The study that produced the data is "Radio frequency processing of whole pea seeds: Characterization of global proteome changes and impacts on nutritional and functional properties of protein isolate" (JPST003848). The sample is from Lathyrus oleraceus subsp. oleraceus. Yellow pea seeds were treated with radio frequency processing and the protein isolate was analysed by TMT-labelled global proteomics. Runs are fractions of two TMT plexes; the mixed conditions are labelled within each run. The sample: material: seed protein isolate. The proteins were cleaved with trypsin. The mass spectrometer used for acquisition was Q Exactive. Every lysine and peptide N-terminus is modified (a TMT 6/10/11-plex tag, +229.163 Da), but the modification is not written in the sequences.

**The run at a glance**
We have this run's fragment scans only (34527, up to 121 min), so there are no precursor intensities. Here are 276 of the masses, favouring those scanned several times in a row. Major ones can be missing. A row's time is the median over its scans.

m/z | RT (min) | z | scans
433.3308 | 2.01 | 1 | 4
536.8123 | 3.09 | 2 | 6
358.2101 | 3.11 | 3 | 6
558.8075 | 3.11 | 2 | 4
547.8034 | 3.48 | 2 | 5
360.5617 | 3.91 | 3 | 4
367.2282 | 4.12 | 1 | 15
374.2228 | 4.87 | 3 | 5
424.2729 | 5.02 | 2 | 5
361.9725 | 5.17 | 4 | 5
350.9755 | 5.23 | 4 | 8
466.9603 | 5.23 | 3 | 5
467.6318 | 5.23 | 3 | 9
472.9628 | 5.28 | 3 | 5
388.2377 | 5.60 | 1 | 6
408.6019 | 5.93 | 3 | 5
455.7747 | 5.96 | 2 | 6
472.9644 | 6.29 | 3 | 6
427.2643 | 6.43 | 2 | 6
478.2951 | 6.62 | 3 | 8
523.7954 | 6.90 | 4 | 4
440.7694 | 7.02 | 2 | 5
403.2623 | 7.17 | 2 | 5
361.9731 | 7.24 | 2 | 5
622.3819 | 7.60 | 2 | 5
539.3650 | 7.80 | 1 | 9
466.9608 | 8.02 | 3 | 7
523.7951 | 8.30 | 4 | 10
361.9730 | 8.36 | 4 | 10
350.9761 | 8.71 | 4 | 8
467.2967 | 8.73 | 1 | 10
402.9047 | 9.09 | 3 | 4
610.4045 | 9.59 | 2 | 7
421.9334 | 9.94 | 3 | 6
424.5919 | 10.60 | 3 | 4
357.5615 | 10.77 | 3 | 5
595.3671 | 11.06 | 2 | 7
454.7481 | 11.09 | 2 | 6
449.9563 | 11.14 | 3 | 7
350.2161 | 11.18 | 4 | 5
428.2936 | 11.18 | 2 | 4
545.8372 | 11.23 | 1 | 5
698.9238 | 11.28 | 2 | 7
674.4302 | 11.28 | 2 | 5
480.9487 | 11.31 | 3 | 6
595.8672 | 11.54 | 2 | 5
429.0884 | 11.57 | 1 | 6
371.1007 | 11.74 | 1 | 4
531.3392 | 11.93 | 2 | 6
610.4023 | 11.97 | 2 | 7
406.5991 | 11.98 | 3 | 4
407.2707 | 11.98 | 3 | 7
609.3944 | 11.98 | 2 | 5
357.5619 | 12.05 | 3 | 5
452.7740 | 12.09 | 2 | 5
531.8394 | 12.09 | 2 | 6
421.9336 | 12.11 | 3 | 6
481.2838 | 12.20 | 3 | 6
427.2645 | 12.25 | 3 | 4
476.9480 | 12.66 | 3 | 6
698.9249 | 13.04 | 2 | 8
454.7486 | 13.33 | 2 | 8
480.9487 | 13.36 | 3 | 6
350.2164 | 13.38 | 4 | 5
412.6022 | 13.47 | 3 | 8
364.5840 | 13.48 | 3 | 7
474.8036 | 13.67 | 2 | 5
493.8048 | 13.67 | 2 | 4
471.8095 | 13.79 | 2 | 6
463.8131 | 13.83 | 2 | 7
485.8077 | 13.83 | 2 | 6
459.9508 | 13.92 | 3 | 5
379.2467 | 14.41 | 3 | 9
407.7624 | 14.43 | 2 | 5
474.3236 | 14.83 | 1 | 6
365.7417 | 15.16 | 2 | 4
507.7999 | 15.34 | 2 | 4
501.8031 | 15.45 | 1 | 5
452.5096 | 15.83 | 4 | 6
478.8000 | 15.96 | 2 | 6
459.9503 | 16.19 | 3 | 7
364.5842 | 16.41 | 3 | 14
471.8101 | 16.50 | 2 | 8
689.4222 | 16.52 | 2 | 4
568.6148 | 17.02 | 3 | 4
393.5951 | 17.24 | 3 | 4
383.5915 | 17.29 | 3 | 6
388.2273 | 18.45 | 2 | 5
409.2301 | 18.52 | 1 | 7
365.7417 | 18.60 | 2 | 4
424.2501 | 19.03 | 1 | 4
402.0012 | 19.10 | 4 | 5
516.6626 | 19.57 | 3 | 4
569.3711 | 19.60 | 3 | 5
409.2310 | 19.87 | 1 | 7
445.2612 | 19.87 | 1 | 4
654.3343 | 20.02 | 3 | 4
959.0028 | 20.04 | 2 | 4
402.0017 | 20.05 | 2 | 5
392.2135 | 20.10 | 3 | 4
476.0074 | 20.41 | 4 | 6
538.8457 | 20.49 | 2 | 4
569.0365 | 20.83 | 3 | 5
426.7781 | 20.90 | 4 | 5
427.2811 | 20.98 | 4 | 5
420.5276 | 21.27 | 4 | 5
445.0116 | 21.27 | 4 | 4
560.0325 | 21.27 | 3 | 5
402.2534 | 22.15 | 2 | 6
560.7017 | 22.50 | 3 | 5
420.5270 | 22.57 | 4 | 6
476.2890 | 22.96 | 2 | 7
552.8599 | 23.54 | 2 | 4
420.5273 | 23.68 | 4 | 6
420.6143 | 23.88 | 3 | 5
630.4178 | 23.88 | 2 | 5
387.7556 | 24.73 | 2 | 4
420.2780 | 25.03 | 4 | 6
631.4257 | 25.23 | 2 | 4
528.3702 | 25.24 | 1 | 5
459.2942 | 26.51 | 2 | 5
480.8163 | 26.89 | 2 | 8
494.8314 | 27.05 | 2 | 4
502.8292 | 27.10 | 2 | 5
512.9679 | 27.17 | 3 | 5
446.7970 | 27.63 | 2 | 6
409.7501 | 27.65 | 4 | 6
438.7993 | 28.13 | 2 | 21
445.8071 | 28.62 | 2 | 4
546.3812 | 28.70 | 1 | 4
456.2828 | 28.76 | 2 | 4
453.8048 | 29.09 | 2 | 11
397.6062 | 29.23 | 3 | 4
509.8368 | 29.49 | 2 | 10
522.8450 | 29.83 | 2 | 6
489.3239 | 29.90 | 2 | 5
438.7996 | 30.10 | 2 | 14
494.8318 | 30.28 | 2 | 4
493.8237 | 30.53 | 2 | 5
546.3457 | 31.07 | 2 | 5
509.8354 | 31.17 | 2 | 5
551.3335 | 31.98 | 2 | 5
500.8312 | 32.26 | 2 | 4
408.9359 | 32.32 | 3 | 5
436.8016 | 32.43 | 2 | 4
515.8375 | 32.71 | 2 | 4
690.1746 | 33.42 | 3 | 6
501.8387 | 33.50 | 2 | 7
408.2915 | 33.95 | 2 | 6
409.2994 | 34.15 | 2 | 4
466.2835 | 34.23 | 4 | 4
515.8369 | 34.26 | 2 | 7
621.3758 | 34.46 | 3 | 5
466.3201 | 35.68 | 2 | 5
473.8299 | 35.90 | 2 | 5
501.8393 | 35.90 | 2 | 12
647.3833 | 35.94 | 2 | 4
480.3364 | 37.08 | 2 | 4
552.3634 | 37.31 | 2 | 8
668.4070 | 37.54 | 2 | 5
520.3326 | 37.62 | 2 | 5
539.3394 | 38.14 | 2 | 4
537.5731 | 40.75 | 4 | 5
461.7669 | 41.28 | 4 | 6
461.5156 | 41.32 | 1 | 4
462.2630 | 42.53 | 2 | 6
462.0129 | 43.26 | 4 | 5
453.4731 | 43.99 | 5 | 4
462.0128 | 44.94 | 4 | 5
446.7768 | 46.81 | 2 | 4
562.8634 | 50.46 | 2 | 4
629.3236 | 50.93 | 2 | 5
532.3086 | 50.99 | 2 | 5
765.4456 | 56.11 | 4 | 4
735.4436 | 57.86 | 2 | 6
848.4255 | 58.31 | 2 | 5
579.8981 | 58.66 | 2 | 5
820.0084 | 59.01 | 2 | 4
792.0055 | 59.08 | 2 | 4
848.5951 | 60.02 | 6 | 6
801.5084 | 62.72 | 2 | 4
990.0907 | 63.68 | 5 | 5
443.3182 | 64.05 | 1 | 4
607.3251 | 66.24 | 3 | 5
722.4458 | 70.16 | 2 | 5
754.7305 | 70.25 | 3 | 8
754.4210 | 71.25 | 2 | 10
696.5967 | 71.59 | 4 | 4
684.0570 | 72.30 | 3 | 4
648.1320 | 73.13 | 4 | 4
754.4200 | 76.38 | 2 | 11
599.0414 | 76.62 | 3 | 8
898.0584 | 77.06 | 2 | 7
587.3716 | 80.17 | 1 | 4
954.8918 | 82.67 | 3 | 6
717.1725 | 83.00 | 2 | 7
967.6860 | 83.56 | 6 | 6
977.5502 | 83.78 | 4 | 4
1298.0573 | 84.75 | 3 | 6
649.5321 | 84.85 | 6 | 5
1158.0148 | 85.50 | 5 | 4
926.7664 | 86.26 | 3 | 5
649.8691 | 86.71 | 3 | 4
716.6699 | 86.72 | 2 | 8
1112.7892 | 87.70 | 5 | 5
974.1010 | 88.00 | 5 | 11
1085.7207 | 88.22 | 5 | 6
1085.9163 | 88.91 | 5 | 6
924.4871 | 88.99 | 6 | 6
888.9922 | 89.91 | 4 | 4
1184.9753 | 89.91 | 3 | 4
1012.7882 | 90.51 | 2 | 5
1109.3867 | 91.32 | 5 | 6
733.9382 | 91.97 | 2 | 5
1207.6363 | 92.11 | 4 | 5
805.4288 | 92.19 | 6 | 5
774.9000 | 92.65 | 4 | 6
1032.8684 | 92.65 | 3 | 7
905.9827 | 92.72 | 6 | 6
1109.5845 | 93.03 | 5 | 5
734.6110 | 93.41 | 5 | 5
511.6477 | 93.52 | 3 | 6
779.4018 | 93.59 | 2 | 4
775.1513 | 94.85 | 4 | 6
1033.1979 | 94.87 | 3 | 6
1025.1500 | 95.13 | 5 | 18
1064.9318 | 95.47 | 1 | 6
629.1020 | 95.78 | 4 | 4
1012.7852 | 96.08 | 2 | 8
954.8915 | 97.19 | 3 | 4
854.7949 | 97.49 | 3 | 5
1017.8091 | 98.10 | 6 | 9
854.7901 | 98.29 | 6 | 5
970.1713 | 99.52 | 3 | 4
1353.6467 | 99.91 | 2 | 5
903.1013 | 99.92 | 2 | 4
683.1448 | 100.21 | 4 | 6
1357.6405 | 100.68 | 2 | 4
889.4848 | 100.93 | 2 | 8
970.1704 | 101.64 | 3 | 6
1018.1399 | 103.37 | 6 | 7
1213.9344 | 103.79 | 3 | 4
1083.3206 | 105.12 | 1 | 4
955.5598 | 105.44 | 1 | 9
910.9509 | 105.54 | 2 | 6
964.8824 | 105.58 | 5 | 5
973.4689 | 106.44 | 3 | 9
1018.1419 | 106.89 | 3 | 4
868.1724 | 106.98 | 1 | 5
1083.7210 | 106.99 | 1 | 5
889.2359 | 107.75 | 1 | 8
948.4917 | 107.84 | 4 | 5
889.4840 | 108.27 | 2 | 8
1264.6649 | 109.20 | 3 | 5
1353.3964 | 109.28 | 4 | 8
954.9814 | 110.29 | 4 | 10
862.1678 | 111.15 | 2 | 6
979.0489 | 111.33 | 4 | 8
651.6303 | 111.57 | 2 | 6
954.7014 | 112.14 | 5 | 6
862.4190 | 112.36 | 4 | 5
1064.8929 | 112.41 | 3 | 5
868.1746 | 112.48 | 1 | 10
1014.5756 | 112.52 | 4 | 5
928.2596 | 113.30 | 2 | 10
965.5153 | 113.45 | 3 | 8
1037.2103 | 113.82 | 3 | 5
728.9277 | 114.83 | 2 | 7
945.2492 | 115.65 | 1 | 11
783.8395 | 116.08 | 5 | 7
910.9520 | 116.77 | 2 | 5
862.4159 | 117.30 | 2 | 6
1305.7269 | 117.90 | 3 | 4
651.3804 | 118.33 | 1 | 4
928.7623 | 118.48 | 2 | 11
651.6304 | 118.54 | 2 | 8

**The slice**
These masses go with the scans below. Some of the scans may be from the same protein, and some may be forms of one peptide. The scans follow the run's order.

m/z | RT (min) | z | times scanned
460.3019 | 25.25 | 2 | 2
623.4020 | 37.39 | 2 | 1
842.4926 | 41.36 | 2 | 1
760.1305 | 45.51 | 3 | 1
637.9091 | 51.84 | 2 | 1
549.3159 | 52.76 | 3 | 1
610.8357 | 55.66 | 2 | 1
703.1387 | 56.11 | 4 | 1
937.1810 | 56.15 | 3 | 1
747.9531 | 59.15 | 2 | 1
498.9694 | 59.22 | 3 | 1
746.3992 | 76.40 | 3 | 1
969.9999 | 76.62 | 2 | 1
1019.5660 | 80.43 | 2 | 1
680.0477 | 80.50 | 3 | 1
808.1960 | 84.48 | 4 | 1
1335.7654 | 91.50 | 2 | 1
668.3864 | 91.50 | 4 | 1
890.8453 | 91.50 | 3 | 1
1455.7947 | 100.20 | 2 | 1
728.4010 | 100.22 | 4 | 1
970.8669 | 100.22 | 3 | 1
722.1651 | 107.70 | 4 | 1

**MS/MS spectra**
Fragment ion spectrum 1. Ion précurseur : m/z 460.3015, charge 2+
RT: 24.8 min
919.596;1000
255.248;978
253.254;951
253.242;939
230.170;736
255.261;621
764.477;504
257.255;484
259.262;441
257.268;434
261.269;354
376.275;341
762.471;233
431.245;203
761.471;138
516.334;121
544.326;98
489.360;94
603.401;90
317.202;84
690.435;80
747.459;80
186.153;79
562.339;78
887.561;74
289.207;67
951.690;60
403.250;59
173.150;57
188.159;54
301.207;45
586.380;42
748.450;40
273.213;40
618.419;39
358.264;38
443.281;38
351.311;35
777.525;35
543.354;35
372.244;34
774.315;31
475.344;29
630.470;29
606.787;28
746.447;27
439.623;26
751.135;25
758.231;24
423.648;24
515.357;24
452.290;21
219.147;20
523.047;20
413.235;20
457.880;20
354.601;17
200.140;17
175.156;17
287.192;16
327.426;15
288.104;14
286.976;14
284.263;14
Match: no confident match

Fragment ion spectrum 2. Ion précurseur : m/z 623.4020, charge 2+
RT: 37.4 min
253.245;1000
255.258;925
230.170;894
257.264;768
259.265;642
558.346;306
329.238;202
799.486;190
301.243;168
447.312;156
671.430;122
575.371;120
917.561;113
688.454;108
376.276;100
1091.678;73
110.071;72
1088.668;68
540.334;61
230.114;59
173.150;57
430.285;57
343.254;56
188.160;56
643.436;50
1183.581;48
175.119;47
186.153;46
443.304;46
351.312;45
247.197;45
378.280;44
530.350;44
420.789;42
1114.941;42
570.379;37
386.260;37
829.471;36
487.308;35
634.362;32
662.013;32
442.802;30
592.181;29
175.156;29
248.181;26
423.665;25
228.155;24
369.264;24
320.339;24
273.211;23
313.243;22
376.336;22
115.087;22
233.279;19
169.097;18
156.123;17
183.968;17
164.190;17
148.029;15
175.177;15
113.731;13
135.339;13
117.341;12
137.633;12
Match: VTQIQAK
Match confidence: confident
Lower-ranked matches: nothing close
Marked peaks: cleaved tag 230.170; a1+ 301.243; b1+ 329.238; y1+ 376.276; b2+ 430.285; y2+ 447.312; a3+ 530.350; b3-H2O+ 540.334; b3+ 558.346; y3+ 575.371; a4+ 643.436; b4+ 671.430; y4+ 688.454; b5+ 799.486; y6+ 917.561

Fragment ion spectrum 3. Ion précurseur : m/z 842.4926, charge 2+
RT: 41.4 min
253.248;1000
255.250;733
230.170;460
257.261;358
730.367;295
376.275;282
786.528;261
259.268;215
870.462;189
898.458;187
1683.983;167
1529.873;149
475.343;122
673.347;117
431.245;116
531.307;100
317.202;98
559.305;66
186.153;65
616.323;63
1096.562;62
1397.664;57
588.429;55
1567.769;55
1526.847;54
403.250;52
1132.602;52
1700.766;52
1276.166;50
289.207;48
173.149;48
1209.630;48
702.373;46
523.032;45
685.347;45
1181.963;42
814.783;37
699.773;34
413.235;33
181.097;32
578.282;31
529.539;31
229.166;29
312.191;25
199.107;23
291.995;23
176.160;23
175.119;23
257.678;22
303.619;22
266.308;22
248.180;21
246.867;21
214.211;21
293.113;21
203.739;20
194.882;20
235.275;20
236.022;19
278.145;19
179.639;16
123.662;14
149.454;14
Match: SNQGGGPAPTLVK
Match confidence: confident
Lower-ranked matches: nothing close
Marked peaks: cleaved tag 230.170; a1+ 289.207; int PTL 312.191; b1+ 317.202; y1+ 376.275; a2+ 403.250; b2-H2O+ 413.235; b2+ 431.245; y2+ 475.343; a3+ 531.307; b3+ 559.305; y3+ 588.429; b4+ 616.323; b5+ 673.347; a6+ 702.373; b6+ 730.367; y5+ 786.528; a8+ 870.462; b8+ 898.458; b10+ 1096.562; b11+ 1209.630; parent+ 1683.983

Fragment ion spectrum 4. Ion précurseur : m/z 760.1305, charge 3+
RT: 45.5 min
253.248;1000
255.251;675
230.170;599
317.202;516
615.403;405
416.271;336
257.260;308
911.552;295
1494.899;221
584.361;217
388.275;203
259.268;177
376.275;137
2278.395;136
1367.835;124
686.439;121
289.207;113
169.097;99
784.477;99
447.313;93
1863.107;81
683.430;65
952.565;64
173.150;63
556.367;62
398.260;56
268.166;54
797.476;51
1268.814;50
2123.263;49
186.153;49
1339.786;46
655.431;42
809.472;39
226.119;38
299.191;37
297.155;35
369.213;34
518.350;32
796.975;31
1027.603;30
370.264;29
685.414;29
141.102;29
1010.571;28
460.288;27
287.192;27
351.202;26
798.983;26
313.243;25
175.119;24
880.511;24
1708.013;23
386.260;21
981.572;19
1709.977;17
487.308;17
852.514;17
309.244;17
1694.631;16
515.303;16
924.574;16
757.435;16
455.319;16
Match: SVPAVTPEKPQAPAAK
Match confidence: confident
Lower-ranked matches: nothing close
Marked peaks: int PA-CO 141.102; int PA 169.097; int PQ 226.119; cleaved tag 230.170; int VPA 268.166; a1+ 289.207; int PQA 297.155; b1+ 317.202; int PAVT 369.213; y1+ 376.275; a2+ 388.275; b2-H2O+ 398.260; b2+ 416.271; y2+ 447.313; int KP 455.319; int EK 487.308; y3+ 518.350; a4+ 556.367; b4+ 584.361; y4+ 615.403; a5+ 655.431; b5+ 683.430; y5+ 686.439; b6+ 784.477; b11++ 796.975; y6-NH3+ 797.476; int PEKPQ 809.472; int PEKPQA 880.511; y7+ 911.552; b8+ 1010.571; y8+ 1268.814; b9+ 1367.835; y10+ 1494.899; y14+ 1863.107

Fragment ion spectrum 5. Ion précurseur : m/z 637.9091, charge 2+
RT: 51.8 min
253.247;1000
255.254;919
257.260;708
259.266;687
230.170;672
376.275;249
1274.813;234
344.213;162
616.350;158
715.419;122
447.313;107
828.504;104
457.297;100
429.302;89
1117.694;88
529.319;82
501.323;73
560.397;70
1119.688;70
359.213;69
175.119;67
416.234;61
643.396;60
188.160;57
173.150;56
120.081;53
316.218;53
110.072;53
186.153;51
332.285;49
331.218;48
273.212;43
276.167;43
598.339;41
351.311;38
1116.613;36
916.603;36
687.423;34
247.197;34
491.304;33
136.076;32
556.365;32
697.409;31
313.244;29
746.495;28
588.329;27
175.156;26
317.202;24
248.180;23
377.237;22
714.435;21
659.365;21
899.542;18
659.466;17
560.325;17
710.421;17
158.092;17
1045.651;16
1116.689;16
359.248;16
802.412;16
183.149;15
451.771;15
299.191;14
Match: EGLSVLAK
Match confidence: confident
Lower-ranked matches: nothing close
Marked peaks: cleaved tag 230.170; a1+ 331.218; b1+ 359.213; y1-NH3+ 359.248; y1+ 376.275; b2+ 416.234; y2-H2O+ 429.302; y2+ 447.313; a3+ 501.323; b3+ 529.319; y3+ 560.397; b4-H2O+ 598.339; b4+ 616.350; y4+ 659.466; a5+ 687.423; b5-H2O+ 697.409; b5+ 715.419; y5+ 746.495; b6+ 828.504; b7+ 899.542; y7+ 916.603; parent+ 1274.813

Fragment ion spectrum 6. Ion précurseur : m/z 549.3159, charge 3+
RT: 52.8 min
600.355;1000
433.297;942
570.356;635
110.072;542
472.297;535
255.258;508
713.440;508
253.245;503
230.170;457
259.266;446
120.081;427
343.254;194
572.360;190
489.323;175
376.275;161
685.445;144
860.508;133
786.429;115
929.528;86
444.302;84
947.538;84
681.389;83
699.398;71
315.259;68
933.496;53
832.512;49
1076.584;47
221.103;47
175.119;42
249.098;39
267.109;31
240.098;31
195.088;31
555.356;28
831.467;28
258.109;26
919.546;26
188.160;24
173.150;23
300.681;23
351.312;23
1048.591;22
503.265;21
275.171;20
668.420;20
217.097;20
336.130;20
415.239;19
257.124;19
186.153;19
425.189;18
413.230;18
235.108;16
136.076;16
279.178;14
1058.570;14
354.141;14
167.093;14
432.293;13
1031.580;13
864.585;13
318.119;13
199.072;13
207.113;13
Match: LEQLFSEHGK
Match confidence: confident
Lower-ranked matches: nothing close
Marked peaks: immonium H 110.072; immonium F 120.081; int HG-CO 167.093; int HG 195.088; int FS-CO 207.113; int FS-H2O 217.097; cleaved tag 230.170; int FS 235.108; int EQ-H2O 240.098; int EH-H2O 249.098; int EQ 258.109; int EH 267.109; a1+ 315.259; int SEH-H2O 336.130; b1+ 343.254; int SEH 354.141; y1+ 376.275; y2+ 433.297; a2+ 444.302; b2+ 472.297; y3+ 570.356; a3+ 572.360; b3+ 600.355; y4-H2O+ 681.389; a4+ 685.445; y4+ 699.398; b4+ 713.440; y5+ 786.429; a5+ 832.512; b5+ 860.508; a6+ 919.546; b6-H2O+ 929.528; y6+ 933.496; b6+ 947.538; a7+ 1048.591; b7-H2O+ 1058.570; b7+ 1076.584

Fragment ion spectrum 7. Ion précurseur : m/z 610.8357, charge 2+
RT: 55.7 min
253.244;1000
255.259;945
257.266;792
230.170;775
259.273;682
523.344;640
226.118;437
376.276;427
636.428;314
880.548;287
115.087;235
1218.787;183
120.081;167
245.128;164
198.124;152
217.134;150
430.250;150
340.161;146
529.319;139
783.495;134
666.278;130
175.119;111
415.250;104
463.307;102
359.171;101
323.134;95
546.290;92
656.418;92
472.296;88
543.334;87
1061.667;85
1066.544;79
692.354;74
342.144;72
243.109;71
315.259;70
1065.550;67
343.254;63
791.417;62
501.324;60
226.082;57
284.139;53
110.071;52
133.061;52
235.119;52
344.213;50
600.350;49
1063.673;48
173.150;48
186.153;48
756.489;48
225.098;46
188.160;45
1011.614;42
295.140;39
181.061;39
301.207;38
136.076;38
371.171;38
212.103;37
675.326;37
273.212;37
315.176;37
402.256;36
Match: AEVPWSFR
Match confidence: probable
Lower-ranked matches: nothing close
Marked peaks: immonium F 120.081; y1+ 175.119; cleaved tag 230.170; a1+ 273.212; b1+ 301.207; a2+ 402.256; b2+ 430.250; a3+ 501.324; b3+ 529.319; y5-NH3+ 675.326; y5+ 692.354; y6+ 791.417

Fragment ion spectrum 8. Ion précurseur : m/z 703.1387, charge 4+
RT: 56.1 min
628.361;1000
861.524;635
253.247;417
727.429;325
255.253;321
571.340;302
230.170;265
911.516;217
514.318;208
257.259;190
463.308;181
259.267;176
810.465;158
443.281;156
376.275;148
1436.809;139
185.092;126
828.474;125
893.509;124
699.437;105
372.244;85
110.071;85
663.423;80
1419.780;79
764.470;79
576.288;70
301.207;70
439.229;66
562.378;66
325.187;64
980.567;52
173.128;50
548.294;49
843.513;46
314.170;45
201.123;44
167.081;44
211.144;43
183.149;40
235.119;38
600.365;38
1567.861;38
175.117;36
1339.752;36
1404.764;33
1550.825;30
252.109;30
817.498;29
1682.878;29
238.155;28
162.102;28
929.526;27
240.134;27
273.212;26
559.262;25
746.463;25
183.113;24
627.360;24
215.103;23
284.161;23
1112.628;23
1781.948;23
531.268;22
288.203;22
Match: AAAAGGVTTVVDMPLNNHPTTVSK
Match confidence: confident
Lower-ranked matches: nothing close
Marked peaks: immonium H 110.071; int VT-CO 173.128; int VT-H2O 183.113; int PL-CO 183.149; int VT 201.123; int PL 211.144; int VD 215.103; cleaved tag 230.170; int HP 235.119; int NH 252.109; a1+ 273.212; b1+ 301.207; int VVD 314.170; int PLN 325.187; b2+ 372.244; y1+ 376.275; int PLNN 439.229; b3+ 443.281; y2+ 463.308; b4+ 514.318; y3+ 562.378; b5+ 571.340; int PLNNH 576.288; a6+ 600.365; b6+ 628.361; y4+ 663.423; a7+ 699.437; b7+ 727.429; y5-H2O+ 746.463; y5+ 764.470; b8-H2O+ 810.465; b8+ 828.474; y6-H2O+ 843.513; y6+ 861.524; b9-H2O+ 911.516; b9+ 929.526; y7-H2O+ 980.567; y8+ 1112.628; y10+ 1339.752; y11-NH3+ 1419.780; y11+ 1436.809; y12-NH3+ 1550.825; y13+ 1682.878; y14+ 1781.948

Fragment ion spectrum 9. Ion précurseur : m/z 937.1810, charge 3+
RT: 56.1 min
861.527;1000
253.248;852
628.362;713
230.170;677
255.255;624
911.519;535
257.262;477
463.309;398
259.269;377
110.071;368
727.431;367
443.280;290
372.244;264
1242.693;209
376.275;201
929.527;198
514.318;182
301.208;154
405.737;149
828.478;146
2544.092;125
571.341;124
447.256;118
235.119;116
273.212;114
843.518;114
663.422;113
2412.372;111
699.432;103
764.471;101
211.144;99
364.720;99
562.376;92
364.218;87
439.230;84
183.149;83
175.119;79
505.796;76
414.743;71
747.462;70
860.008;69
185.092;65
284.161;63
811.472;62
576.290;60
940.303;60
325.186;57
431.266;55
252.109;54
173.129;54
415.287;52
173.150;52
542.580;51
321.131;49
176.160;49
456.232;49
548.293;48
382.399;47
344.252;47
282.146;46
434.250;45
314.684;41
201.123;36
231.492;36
Same neutral mass as scan 8, at another charge and at about the same time. The peaks in common include scan 8's b8+, b9+, y1+, y2+, y3+, y4+, y5+ and y6+.
Match: AAAAGGVTTVVDMPLNNHPTTVSK
Match confidence: confident
Lower-ranked matches: nothing close
Marked peaks: immonium H 110.071; int VT-CO 173.129; int PL-CO 183.149; int VT 201.123; int PL 211.144; cleaved tag 230.170; int HP 235.119; int NH 252.109; a1+ 273.212; b1+ 301.208; int PLN 325.186; a2+ 344.252; b2+ 372.244; y1+ 376.275; a3+ 415.287; y6++ 431.266; int PLNN 439.230; b3+ 443.280; y2+ 463.309; b4+ 514.318; y3+ 562.376; b5+ 571.341; int PLNNH 576.290; b6+ 628.362; y4+ 663.422; a7+ 699.432; b7+ 727.431; y5+ 764.471; b8+ 828.478; y6-H2O+ 843.518; y6+ 861.527; b9-H2O+ 911.519; b9+ 929.527; b12+ 1242.693

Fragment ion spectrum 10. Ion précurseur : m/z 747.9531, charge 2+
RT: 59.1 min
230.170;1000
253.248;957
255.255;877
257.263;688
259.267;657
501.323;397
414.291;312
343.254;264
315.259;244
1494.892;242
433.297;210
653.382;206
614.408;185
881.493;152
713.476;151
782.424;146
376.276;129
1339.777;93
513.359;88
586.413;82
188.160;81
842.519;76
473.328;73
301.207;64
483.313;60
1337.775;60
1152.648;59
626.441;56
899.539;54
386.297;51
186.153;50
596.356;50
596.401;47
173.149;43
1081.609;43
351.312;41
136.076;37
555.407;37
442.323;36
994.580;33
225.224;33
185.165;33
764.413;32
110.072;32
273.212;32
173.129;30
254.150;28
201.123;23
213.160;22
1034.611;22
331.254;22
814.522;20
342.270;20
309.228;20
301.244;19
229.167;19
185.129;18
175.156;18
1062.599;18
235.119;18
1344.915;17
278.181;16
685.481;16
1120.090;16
Match: IASIVEGYGK
Match confidence: confident
Lower-ranked matches: nothing close
Marked peaks: immonium Y 136.076; cleaved tag 230.170; a1+ 315.259; b1+ 343.254; y1+ 376.276; a2+ 386.297; b2+ 414.291; y2+ 433.297; a3+ 473.328; b3-H2O+ 483.313; b3+ 501.323; a4+ 586.413; y3+ 596.356; b4-H2O+ 596.401; b4+ 614.408; y4+ 653.382; a5+ 685.481; b5+ 713.476; y5-H2O+ 764.413; y5+ 782.424; a6+ 814.522; b6+ 842.519; y6+ 881.493; b7+ 899.539; y7+ 994.580; a8+ 1034.611; b8+ 1062.599; y8+ 1081.609; y9+ 1152.648; parent+ 1494.892

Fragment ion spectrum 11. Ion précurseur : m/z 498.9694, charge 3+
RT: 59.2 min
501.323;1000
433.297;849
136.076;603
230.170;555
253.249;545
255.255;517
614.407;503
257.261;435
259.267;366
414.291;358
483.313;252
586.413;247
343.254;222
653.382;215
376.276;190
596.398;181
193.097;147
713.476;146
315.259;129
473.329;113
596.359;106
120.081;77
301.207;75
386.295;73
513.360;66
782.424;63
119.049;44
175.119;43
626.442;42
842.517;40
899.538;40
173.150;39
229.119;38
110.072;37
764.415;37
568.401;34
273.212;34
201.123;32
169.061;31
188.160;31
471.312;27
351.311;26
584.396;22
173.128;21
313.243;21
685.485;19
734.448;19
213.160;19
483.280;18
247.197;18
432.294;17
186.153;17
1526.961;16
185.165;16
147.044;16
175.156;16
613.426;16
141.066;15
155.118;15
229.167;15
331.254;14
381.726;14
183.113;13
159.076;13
Same neutral mass as scan 10, in a different charge state and at about the same time. The peaks in common include scan 10's b5+, b6+, b7+, y1+, y2+, y3+, y4+ and y5+.
Match: IASIVEGYGK
Match confidence: confident
Lower-ranked matches: nothing close
Marked peaks: immonium Y 136.076; int AS-H2O 141.066; int AS 159.076; int SI-CO 173.128; int SI-H2O 183.113; int IV-CO 185.165; int SI 201.123; int IV 213.160; int VE 229.119; cleaved tag 230.170; a1+ 315.259; b1+ 343.254; y1+ 376.276; a2+ 386.295; b2+ 414.291; y2+ 433.297; a3+ 473.329; b3-H2O+ 483.313; b3+ 501.323; a4+ 586.413; y3+ 596.359; b4-H2O+ 596.398; b4+ 614.407; y4+ 653.382; a5+ 685.485; b5+ 713.476; y5-H2O+ 764.415; y5+ 782.424; b6+ 842.517; b7+ 899.538

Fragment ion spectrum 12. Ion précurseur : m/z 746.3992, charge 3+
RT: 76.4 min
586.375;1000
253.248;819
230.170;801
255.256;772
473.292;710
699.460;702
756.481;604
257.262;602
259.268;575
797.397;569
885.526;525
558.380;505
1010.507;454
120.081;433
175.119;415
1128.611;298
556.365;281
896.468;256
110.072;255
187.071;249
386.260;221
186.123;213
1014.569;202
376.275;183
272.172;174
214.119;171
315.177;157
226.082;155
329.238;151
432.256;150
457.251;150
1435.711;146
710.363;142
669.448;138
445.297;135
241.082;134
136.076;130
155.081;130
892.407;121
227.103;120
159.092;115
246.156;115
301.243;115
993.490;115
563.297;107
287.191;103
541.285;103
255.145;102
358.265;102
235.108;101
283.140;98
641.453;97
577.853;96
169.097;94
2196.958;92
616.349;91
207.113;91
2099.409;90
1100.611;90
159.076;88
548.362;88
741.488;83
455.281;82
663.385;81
Match: VGSILGEENVNVSFMSVAR
Match confidence: confident
Lower-ranked matches: nothing close
Marked peaks: immonium F 120.081; int GE-CO 159.076; y1+ 175.119; int NV-CO 186.123; int GE 187.071; int SF-CO 207.113; int NV 214.119; cleaved tag 230.170; int SF 235.108; y2+ 246.156; a1+ 301.243; b1+ 329.238; a2+ 358.265; b2+ 386.260; y4+ 432.256; a3+ 445.297; b3-H2O+ 455.281; b3+ 473.292; a4+ 558.380; y5+ 563.297; b4+ 586.375; b5+ 699.460; y6+ 710.363; b6+ 756.481; y7+ 797.397; b7+ 885.526; y8+ 896.468; y9-NH3+ 993.490; y9+ 1010.507; b8+ 1014.569; a9+ 1100.611; b9+ 1128.611

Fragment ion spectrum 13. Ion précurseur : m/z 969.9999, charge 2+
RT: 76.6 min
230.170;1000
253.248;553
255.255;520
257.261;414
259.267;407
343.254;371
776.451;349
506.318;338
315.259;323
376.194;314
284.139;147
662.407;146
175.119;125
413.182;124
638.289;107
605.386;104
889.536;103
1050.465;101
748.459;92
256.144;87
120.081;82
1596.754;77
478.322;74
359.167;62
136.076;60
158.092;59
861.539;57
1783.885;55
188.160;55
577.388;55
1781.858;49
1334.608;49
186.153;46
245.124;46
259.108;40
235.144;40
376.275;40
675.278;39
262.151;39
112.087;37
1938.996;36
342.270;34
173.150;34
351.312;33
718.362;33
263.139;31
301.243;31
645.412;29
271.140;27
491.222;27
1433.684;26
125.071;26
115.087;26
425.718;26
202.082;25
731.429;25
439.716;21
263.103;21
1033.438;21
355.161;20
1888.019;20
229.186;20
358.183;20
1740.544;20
Match: IYVGNLPWEFDNSR
Match confidence: confident
Lower-ranked matches: nothing close
Marked peaks: immonium R-NH3 112.087; immonium F 120.081; immonium Y 136.076; y1-NH3+ 158.092; y1+ 175.119; int NS 202.082; cleaved tag 230.170; int YV-CO 235.144; y2-NH3+ 245.124; int PW-CO 256.144; y2+ 262.151; int FD 263.103; int YV 263.139; int VGN 271.140; int PW 284.139; a1+ 315.259; b1+ 343.254; y3-H2O+ 358.183; y3-NH3+ 359.167; y3+ 376.194; int PWE 413.182; a2+ 478.322; y4+ 491.222; b2+ 506.318; a3+ 577.388; b3+ 605.386; y5+ 638.289; b4+ 662.407; int PWEFD 675.278; a5+ 748.459; b5+ 776.451; a6+ 861.539; b6+ 889.536; y8-NH3+ 1033.438; y8+ 1050.465; y11+ 1334.608; y12+ 1433.684; y13+ 1596.754; parent+ 1938.996

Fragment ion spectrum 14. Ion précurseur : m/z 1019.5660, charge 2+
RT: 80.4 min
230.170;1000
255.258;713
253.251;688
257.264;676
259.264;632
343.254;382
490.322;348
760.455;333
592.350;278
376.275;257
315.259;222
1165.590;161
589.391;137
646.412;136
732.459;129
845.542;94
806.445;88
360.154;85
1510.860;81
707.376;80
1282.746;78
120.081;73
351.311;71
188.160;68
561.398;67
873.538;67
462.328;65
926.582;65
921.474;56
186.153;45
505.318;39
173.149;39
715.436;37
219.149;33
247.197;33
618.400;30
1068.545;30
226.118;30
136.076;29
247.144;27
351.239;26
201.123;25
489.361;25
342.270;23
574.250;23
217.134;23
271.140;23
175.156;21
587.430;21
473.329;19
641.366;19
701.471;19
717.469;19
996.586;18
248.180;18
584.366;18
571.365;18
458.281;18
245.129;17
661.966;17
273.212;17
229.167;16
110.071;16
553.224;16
Match: IFVGNLPFDVDSEK
Match confidence: confident
Lower-ranked matches: nothing close
Marked peaks: immonium F 120.081; cleaved tag 230.170; int VGN 271.140; a1+ 315.259; b1+ 343.254; int PFD 360.154; y1+ 376.275; a2+ 462.328; b2+ 490.322; y2+ 505.318; a3+ 561.398; int PFDVD 574.250; b3+ 589.391; y3+ 592.350; b4+ 646.412; y4+ 707.376; a5+ 732.459; b5+ 760.455; y5+ 806.445; a6+ 845.542; b6+ 873.538; y6+ 921.474; y7+ 1068.545; y8+ 1165.590

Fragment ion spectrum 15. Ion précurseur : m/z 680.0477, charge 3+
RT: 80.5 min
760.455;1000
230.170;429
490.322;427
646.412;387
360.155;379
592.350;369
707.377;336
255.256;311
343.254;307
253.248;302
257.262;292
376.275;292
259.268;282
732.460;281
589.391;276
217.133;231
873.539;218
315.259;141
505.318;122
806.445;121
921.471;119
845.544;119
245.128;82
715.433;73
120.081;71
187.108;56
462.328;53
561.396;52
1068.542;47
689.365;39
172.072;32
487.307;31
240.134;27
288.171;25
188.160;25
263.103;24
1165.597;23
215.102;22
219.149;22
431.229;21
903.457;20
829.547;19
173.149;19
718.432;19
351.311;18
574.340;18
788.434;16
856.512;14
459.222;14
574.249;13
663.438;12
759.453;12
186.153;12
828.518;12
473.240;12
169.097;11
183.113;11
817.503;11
Same neutral mass as scan 14, at another charge and at about the same time. The peaks in common include that scan's y1+, y2+, y3+, y4+, y5+, y6+, y7+ and y8+.
Match: IFVGNLPFDVDSEK
Match confidence: confident
Lower-ranked matches: nothing close
Marked peaks: immonium F 120.081; int GN 172.072; int DV-CO 187.108; int DV 215.102; int PF-CO 217.133; cleaved tag 230.170; int PF 245.128; int FD 263.103; a1+ 315.259; b1+ 343.254; int PFD 360.155; y1+ 376.275; int PFDV 459.222; a2+ 462.328; int LPFD 473.240; y2-H2O+ 487.307; b2+ 490.322; y2+ 505.318; a3+ 561.396; int PFDVD 574.249; y3-H2O+ 574.340; b3+ 589.391; y3+ 592.350; b4+ 646.412; y4-H2O+ 689.365; y4+ 707.377; a5+ 732.460; b5+ 760.455; y5-H2O+ 788.434; y5+ 806.445; a6+ 845.544; b6-NH3+ 856.512; b6+ 873.539; y6-H2O+ 903.457; y6+ 921.471; y7+ 1068.542; y8+ 1165.597

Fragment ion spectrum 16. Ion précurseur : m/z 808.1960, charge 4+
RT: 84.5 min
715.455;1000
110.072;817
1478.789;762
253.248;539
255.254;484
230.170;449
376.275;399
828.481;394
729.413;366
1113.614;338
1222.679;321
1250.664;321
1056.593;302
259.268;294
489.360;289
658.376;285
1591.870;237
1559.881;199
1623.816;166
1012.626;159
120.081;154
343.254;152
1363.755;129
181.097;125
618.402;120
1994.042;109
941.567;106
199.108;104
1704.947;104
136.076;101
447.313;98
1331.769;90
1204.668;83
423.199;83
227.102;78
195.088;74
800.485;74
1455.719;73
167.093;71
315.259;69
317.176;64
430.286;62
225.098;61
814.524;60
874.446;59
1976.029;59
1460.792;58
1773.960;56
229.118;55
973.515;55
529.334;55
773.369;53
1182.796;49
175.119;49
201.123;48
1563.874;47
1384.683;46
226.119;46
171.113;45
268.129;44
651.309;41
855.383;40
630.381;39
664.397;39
Match: LWEAVLDGHIDLLSSDHSPTVPELK
Match confidence: confident
Lower-ranked matches: nothing close
Marked peaks: immonium H 110.072; int GH-CO 167.093; int AV 171.113; int PT-H2O 181.097; int GH 195.088; int PT 199.108; int LS 201.123; int HS 225.098; int PE 227.102; int LD 229.118; cleaved tag 230.170; a1+ 315.259; b1+ 343.254; y1+ 376.275; int LDGH 423.199; y2+ 489.360; b2+ 529.334; y3+ 618.402; a3+ 630.381; b3+ 658.376; y4+ 715.455; b4+ 729.413; a5+ 800.485; y5+ 814.524; b5+ 828.481; b6+ 941.567; y7+ 1012.626; b7+ 1056.593; b8+ 1113.614; a9+ 1222.679; b9+ 1250.664; b10+ 1363.755; b11+ 1478.789; a12+ 1563.874; b12+ 1591.870; b13+ 1704.947; b14-H2O+ 1773.960; b16-H2O+ 1976.029; b16+ 1994.042

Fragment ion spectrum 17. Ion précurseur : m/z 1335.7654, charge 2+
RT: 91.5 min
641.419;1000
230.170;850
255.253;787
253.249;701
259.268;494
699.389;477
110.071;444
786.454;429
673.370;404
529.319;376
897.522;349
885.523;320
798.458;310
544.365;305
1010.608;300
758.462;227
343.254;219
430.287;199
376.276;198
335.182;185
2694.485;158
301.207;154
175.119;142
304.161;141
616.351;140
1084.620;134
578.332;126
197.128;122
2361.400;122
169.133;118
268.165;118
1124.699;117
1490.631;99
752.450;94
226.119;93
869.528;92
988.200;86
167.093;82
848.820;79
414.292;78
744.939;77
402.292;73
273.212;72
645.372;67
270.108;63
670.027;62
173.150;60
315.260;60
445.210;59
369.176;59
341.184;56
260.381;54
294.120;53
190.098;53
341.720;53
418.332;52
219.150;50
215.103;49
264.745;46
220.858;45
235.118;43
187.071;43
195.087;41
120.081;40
Match: ALDSGIVAQAALDVFTVEPPAK
Match confidence: confident
Lower-ranked matches: nothing close
Marked peaks: immonium F 120.081; cleaved tag 230.170; a1+ 273.212; b1+ 301.207; y1+ 376.276; b2+ 414.292; y2-NH3+ 430.287; b3+ 529.319; y3+ 544.365; b4+ 616.351; y4+ 641.419; b5+ 673.370; y5-H2O+ 752.450; a6+ 758.462; b6+ 786.454; y6+ 869.528; b7+ 885.523; b9+ 1084.620

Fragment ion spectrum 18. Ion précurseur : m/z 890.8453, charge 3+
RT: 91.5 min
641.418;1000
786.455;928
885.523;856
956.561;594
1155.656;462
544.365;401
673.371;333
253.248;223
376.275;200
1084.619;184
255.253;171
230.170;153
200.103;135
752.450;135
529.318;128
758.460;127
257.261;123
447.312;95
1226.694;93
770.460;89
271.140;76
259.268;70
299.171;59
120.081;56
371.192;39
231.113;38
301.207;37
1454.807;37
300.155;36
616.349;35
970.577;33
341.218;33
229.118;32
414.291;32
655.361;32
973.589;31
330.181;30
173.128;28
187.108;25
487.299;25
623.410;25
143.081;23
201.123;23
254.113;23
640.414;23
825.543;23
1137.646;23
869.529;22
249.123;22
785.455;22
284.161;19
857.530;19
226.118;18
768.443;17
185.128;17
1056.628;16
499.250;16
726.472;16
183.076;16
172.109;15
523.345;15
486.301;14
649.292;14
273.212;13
The same neutral mass as scan 17, at another charge and at about the same time. Recurring here: scan 17's b5+, b6+, b7+, b9+, y1+, y3+, y4+ and y6+.
Match: ALDSGIVAQAALDVFTVEPPAK
Match confidence: confident
Lower-ranked matches: nothing close
Marked peaks: immonium F 120.081; int AA 143.081; int AQ-CO 172.109; int TV-CO 173.128; int AL 185.128; int AQ 200.103; int TV 201.123; int LD 229.118; cleaved tag 230.170; int FT-H2O 231.113; int FT 249.123; int AQA 271.140; a1+ 273.212; int VAQ 299.171; int ALD 300.155; b1+ 301.207; int GIVA 341.218; int AALD 371.192; y1+ 376.275; b2+ 414.291; y2+ 447.312; b3+ 529.318; y3+ 544.365; b4+ 616.349; y4-H2O+ 623.410; y4+ 641.418; b5-H2O+ 655.361; b5+ 673.371; y5-H2O+ 752.450; a6+ 758.460; b6-H2O+ 768.443; y5+ 770.460; b6+ 786.455; a7+ 857.530; y6+ 869.529; b7+ 885.523; b8+ 956.561; y7+ 970.577; a9+ 1056.628; b9+ 1084.619; b10-H2O+ 1137.646; b10+ 1155.656; b11+ 1226.694; b13+ 1454.807

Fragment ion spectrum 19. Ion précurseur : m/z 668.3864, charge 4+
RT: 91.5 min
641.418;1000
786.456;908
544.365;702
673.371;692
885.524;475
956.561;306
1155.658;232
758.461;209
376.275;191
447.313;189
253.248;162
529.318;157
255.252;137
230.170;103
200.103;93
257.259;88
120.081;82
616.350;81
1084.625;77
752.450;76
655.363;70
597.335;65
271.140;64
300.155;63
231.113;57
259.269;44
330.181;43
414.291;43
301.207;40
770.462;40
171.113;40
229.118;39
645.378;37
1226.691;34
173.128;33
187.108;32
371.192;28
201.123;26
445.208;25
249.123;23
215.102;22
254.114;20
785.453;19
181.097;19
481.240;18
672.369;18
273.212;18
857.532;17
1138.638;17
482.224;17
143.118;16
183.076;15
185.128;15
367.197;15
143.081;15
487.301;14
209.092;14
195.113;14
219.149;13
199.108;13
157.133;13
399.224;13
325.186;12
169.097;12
The same neutral mass as scan 17, in a different charge state and at about the same time. Recurring here: that scan's b4+, b5+, b6+, b7+, b9+, y1+, y3+ and y4+.
Match: ALDSGIVAQAALDVFTVEPPAK
Match confidence: confident
Lower-ranked matches: nothing close
Marked peaks: immonium F 120.081; int AA 143.081; int GI-CO 143.118; int AL-CO 157.133; int PA 169.097; int GI 171.113; int TV-CO 173.128; int AL 185.128; int DV-CO 187.108; int PP 195.113; int AQ 200.103; int TV 201.123; int DV 215.102; int LD 229.118; cleaved tag 230.170; int FT-H2O 231.113; int FT 249.123; int AQA 271.140; a1+ 273.212; int ALD 300.155; b1+ 301.207; int AALD 371.192; y1+ 376.275; int ALDV 399.224; b2+ 414.291; y2+ 447.313; b3+ 529.318; y3+ 544.365; b4+ 616.350; y4+ 641.418; a5+ 645.378; b5-H2O+ 655.363; b5+ 673.371; y5-H2O+ 752.450; a6+ 758.461; y5+ 770.462; b6+ 786.456; a7+ 857.532; b7+ 885.524; b8+ 956.561; b9+ 1084.625; b10-NH3+ 1138.638; b10+ 1155.658; b11+ 1226.691

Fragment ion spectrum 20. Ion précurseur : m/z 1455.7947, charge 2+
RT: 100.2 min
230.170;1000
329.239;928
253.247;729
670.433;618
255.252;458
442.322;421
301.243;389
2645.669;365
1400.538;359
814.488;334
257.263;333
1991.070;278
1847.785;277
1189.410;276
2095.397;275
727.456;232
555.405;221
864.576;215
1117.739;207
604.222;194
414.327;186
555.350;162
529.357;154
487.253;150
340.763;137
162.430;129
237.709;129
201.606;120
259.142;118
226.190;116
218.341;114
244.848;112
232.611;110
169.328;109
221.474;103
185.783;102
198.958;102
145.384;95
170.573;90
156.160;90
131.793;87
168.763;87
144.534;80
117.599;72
Match: VILDGSPENPLEFIQVQIANVETR
Match confidence: probable
Lower-ranked matches: nothing close
Marked peaks: cleaved tag 230.170; y2-NH3+ 259.142; a1+ 301.243; b1+ 329.239; a2+ 414.327; b2+ 442.322; y4-NH3+ 487.253; b3+ 555.405; b4+ 670.433; b5+ 727.456; b6+ 814.488

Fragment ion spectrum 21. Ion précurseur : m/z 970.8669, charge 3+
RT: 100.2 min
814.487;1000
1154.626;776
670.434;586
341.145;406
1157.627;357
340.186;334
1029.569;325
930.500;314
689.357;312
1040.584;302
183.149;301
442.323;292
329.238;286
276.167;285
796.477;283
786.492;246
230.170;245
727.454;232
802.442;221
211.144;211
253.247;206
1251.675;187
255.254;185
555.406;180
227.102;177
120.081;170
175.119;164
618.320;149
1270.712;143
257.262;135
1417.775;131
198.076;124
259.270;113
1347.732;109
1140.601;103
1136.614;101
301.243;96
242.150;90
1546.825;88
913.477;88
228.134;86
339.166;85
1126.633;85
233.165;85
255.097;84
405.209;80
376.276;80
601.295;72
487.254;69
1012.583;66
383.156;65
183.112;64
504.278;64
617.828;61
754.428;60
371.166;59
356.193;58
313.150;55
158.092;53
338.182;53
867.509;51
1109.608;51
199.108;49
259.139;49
Same neutral mass as scan 20, at another charge and at about the same time. Shared peaks include scan 20's b1+, b2+, b3+, b4+, b5+ and b6+.
Match: VILDGSPENPLEFIQVQIANVETR
Match confidence: confident
Lower-ranked matches: nothing close
Marked peaks: immonium F 120.081; y1-NH3+ 158.092; y1+ 175.119; int PL-CO 183.149; int PE-CO 199.108; int PL 211.144; int PE 227.102; int QV 228.134; cleaved tag 230.170; int IQ 242.150; y2-NH3+ 259.139; y2+ 276.167; a1+ 301.243; b1+ 329.238; int PLE 340.186; int PEN 341.145; int QVQ 356.193; y3+ 405.209; b2+ 442.323; y4-NH3+ 487.254; y4+ 504.278; b3+ 555.406; y5-NH3+ 601.295; y5+ 618.320; b4+ 670.434; y6+ 689.357; b5+ 727.454; a6+ 786.492; b6-H2O+ 796.477; y7+ 802.442; b6+ 814.487; y8-NH3+ 913.477; y8+ 930.500; a8+ 1012.583; y9+ 1029.569; b8+ 1040.584; a9+ 1126.633; b9-H2O+ 1136.614; y10-NH3+ 1140.601; b9+ 1154.626; y10+ 1157.627; b10+ 1251.675; y11+ 1270.712; b11-NH3+ 1347.732; y12+ 1417.775; y13+ 1546.825

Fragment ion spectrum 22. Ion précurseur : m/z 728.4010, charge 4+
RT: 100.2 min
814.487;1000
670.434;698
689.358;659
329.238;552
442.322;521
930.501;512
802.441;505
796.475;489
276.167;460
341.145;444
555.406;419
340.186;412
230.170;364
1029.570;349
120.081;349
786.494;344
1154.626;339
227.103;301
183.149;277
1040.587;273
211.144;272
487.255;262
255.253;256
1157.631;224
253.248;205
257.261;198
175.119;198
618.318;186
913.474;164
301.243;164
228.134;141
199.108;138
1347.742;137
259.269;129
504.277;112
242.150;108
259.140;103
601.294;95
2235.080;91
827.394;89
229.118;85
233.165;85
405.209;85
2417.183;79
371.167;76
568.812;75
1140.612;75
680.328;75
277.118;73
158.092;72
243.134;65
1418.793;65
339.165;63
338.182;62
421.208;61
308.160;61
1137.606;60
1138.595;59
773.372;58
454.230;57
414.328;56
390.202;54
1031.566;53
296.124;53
Same neutral mass as scan 20, at another charge and at about the same time. The peaks in common include that scan's b1+, b2+, b3+, b4+ and b6+.
Match: VILDGSPENPLEFIQVQIANVETR
Match confidence: confident
Lower-ranked matches: nothing close
Marked peaks: immonium F 120.081; y1-NH3+ 158.092; y1+ 175.119; int PL-CO 183.149; int PE-CO 199.108; int PL 211.144; int PE 227.103; int QV 228.134; int LD 229.118; cleaved tag 230.170; int IQ 242.150; int LE 243.134; y2-NH3+ 259.140; y2+ 276.167; int EF 277.118; a1+ 301.243; b1+ 329.238; int PLE 340.186; int PEN 341.145; int LEF 390.202; y3+ 405.209; a2+ 414.328; b2+ 442.322; int ENPL 454.230; y4-NH3+ 487.255; y4+ 504.277; b3+ 555.406; y5-NH3+ 601.294; y5+ 618.318; b4+ 670.434; int PENPLE 680.328; y6+ 689.358; a6+ 786.494; b6-H2O+ 796.475; y7+ 802.441; b6+ 814.487; y8-NH3+ 913.474; y8+ 930.501; y9+ 1029.570; b8+ 1040.587; b9-NH3+ 1137.606; b9+ 1154.626; y10+ 1157.631; b11-NH3+ 1347.742

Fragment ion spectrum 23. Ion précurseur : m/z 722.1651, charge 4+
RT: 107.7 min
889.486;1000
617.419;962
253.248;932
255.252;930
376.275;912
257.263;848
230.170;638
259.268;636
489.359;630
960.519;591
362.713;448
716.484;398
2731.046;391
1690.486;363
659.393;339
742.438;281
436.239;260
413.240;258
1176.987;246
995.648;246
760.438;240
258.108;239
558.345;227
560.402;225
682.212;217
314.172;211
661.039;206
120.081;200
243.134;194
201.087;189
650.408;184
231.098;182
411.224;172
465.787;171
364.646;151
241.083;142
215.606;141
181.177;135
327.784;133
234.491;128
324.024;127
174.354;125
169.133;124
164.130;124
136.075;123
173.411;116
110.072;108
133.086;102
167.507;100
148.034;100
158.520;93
Match: LGASTTEAQEGVAIEIAEAVVGALK
Match confidence: probable
Lower-ranked matches: nothing close
Marked peaks: cleaved tag 230.170; int AIE 314.172; y1+ 376.275; int VAIE 413.240; y2+ 489.359; b4+ 558.345; y3+ 560.402; y4+ 617.419; b5+ 659.393; y5+ 716.484; b6-H2O+ 742.438; b6+ 760.438; b7+ 889.486; b8+ 960.519

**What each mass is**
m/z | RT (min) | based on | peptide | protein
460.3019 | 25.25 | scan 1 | unknown | -
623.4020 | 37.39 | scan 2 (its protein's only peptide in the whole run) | VTQIQAK | non-specific serine/threonine protein kinase (A0A9D4VUB7) (rests on one peptide)
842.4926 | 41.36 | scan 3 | SNQGGGPAPTLVK | Eukaryotic translation initiation factor isoform 4G-1 (A0A9D4X4U4)
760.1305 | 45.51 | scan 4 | SVPAVTPEKPQAPAAK | Eukaryotic translation initiation factor isoform 4G-1 (A0A9D4X4U4)
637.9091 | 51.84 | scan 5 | EGLSVLAK | allantoinase (A0A9D5H0T8)
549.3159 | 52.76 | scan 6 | LEQLFSEHGK | RNA-binding protein cp31b (A0A9D4XD05)
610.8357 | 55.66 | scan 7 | AEVPWSFR | Eukaryotic translation initiation factor isoform 4G-1 (A0A9D4X4U4)
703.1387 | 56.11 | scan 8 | AAAAGGVTTVVDMPLNNHPTTVSK | allantoinase (A0A9D5H0T8)
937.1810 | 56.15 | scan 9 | AAAAGGVTTVVDMPLNNHPTTVSK | allantoinase (A0A9D5H0T8)
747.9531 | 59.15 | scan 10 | IASIVEGYGK | allantoinase (A0A9D5H0T8)
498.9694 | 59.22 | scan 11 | IASIVEGYGK | allantoinase (A0A9D5H0T8)
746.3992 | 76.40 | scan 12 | VGSILGEENVNVSFMSVAR | D-3-phosphoglycerate dehydrogenase (A0A9D4WGM7)
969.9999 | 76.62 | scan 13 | IYVGNLPWEFDNSR | RNA-binding protein cp31b (A0A9D4XD05)
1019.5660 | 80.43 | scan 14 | IFVGNLPFDVDSEK | RNA-binding protein cp31b (A0A9D4XD05)
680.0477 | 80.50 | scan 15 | IFVGNLPFDVDSEK | RNA-binding protein cp31b (A0A9D4XD05)
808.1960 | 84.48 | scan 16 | LWEAVLDGHIDLLSSDHSPTVPELK | allantoinase (A0A9D5H0T8)
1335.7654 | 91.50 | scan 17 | ALDSGIVAQAALDVFTVEPPAK | D-3-phosphoglycerate dehydrogenase (A0A9D4WGM7)
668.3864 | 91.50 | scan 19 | ALDSGIVAQAALDVFTVEPPAK | D-3-phosphoglycerate dehydrogenase (A0A9D4WGM7)
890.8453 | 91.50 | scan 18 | ALDSGIVAQAALDVFTVEPPAK | D-3-phosphoglycerate dehydrogenase (A0A9D4WGM7)
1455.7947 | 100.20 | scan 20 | VILDGSPENPLEFIQVQIANVETR | D-3-phosphoglycerate dehydrogenase (A0A9D4WGM7)
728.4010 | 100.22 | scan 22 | VILDGSPENPLEFIQVQIANVETR | D-3-phosphoglycerate dehydrogenase (A0A9D4WGM7)
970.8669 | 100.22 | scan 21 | VILDGSPENPLEFIQVQIANVETR | D-3-phosphoglycerate dehydrogenase (A0A9D4WGM7)
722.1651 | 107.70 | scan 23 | LGASTTEAQEGVAIEIAEAVVGALK | D-3-phosphoglycerate dehydrogenase (A0A9D4WGM7)

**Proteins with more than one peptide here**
- Scans 3, 4 and 7: 3 peptides of Eukaryotic translation initiation factor isoform 4G-1 (KIW84_040287, A0A9D4X4U4). These scans cover residues 171-191 and 587-602 of its 772 residues.
- Scans 5, 8, 9, 10, 11 and 16: 4 peptides of allantoinase (KIW84_015483, A0A9D5H0T8). These scans cover residues 76-85, 129-152, 220-227 and 357-381 of its 511 residues.
- Scans 6, 13, 14 and 15: 3 peptides of RNA-binding protein cp31b (KIW84_041942, A0A9D4XD05). These scans cover residues 124-137 and 224-247 of its 306 residues.
- Scans 12, 17, 18, 19, 20, 21, 22 and 23: 4 peptides of D-3-phosphoglycerate dehydrogenase (KIW84_065891, A0A9D4WGM7). These scans cover residues 292-313, 329-353, 457-480 and 535-553 of its 592 residues.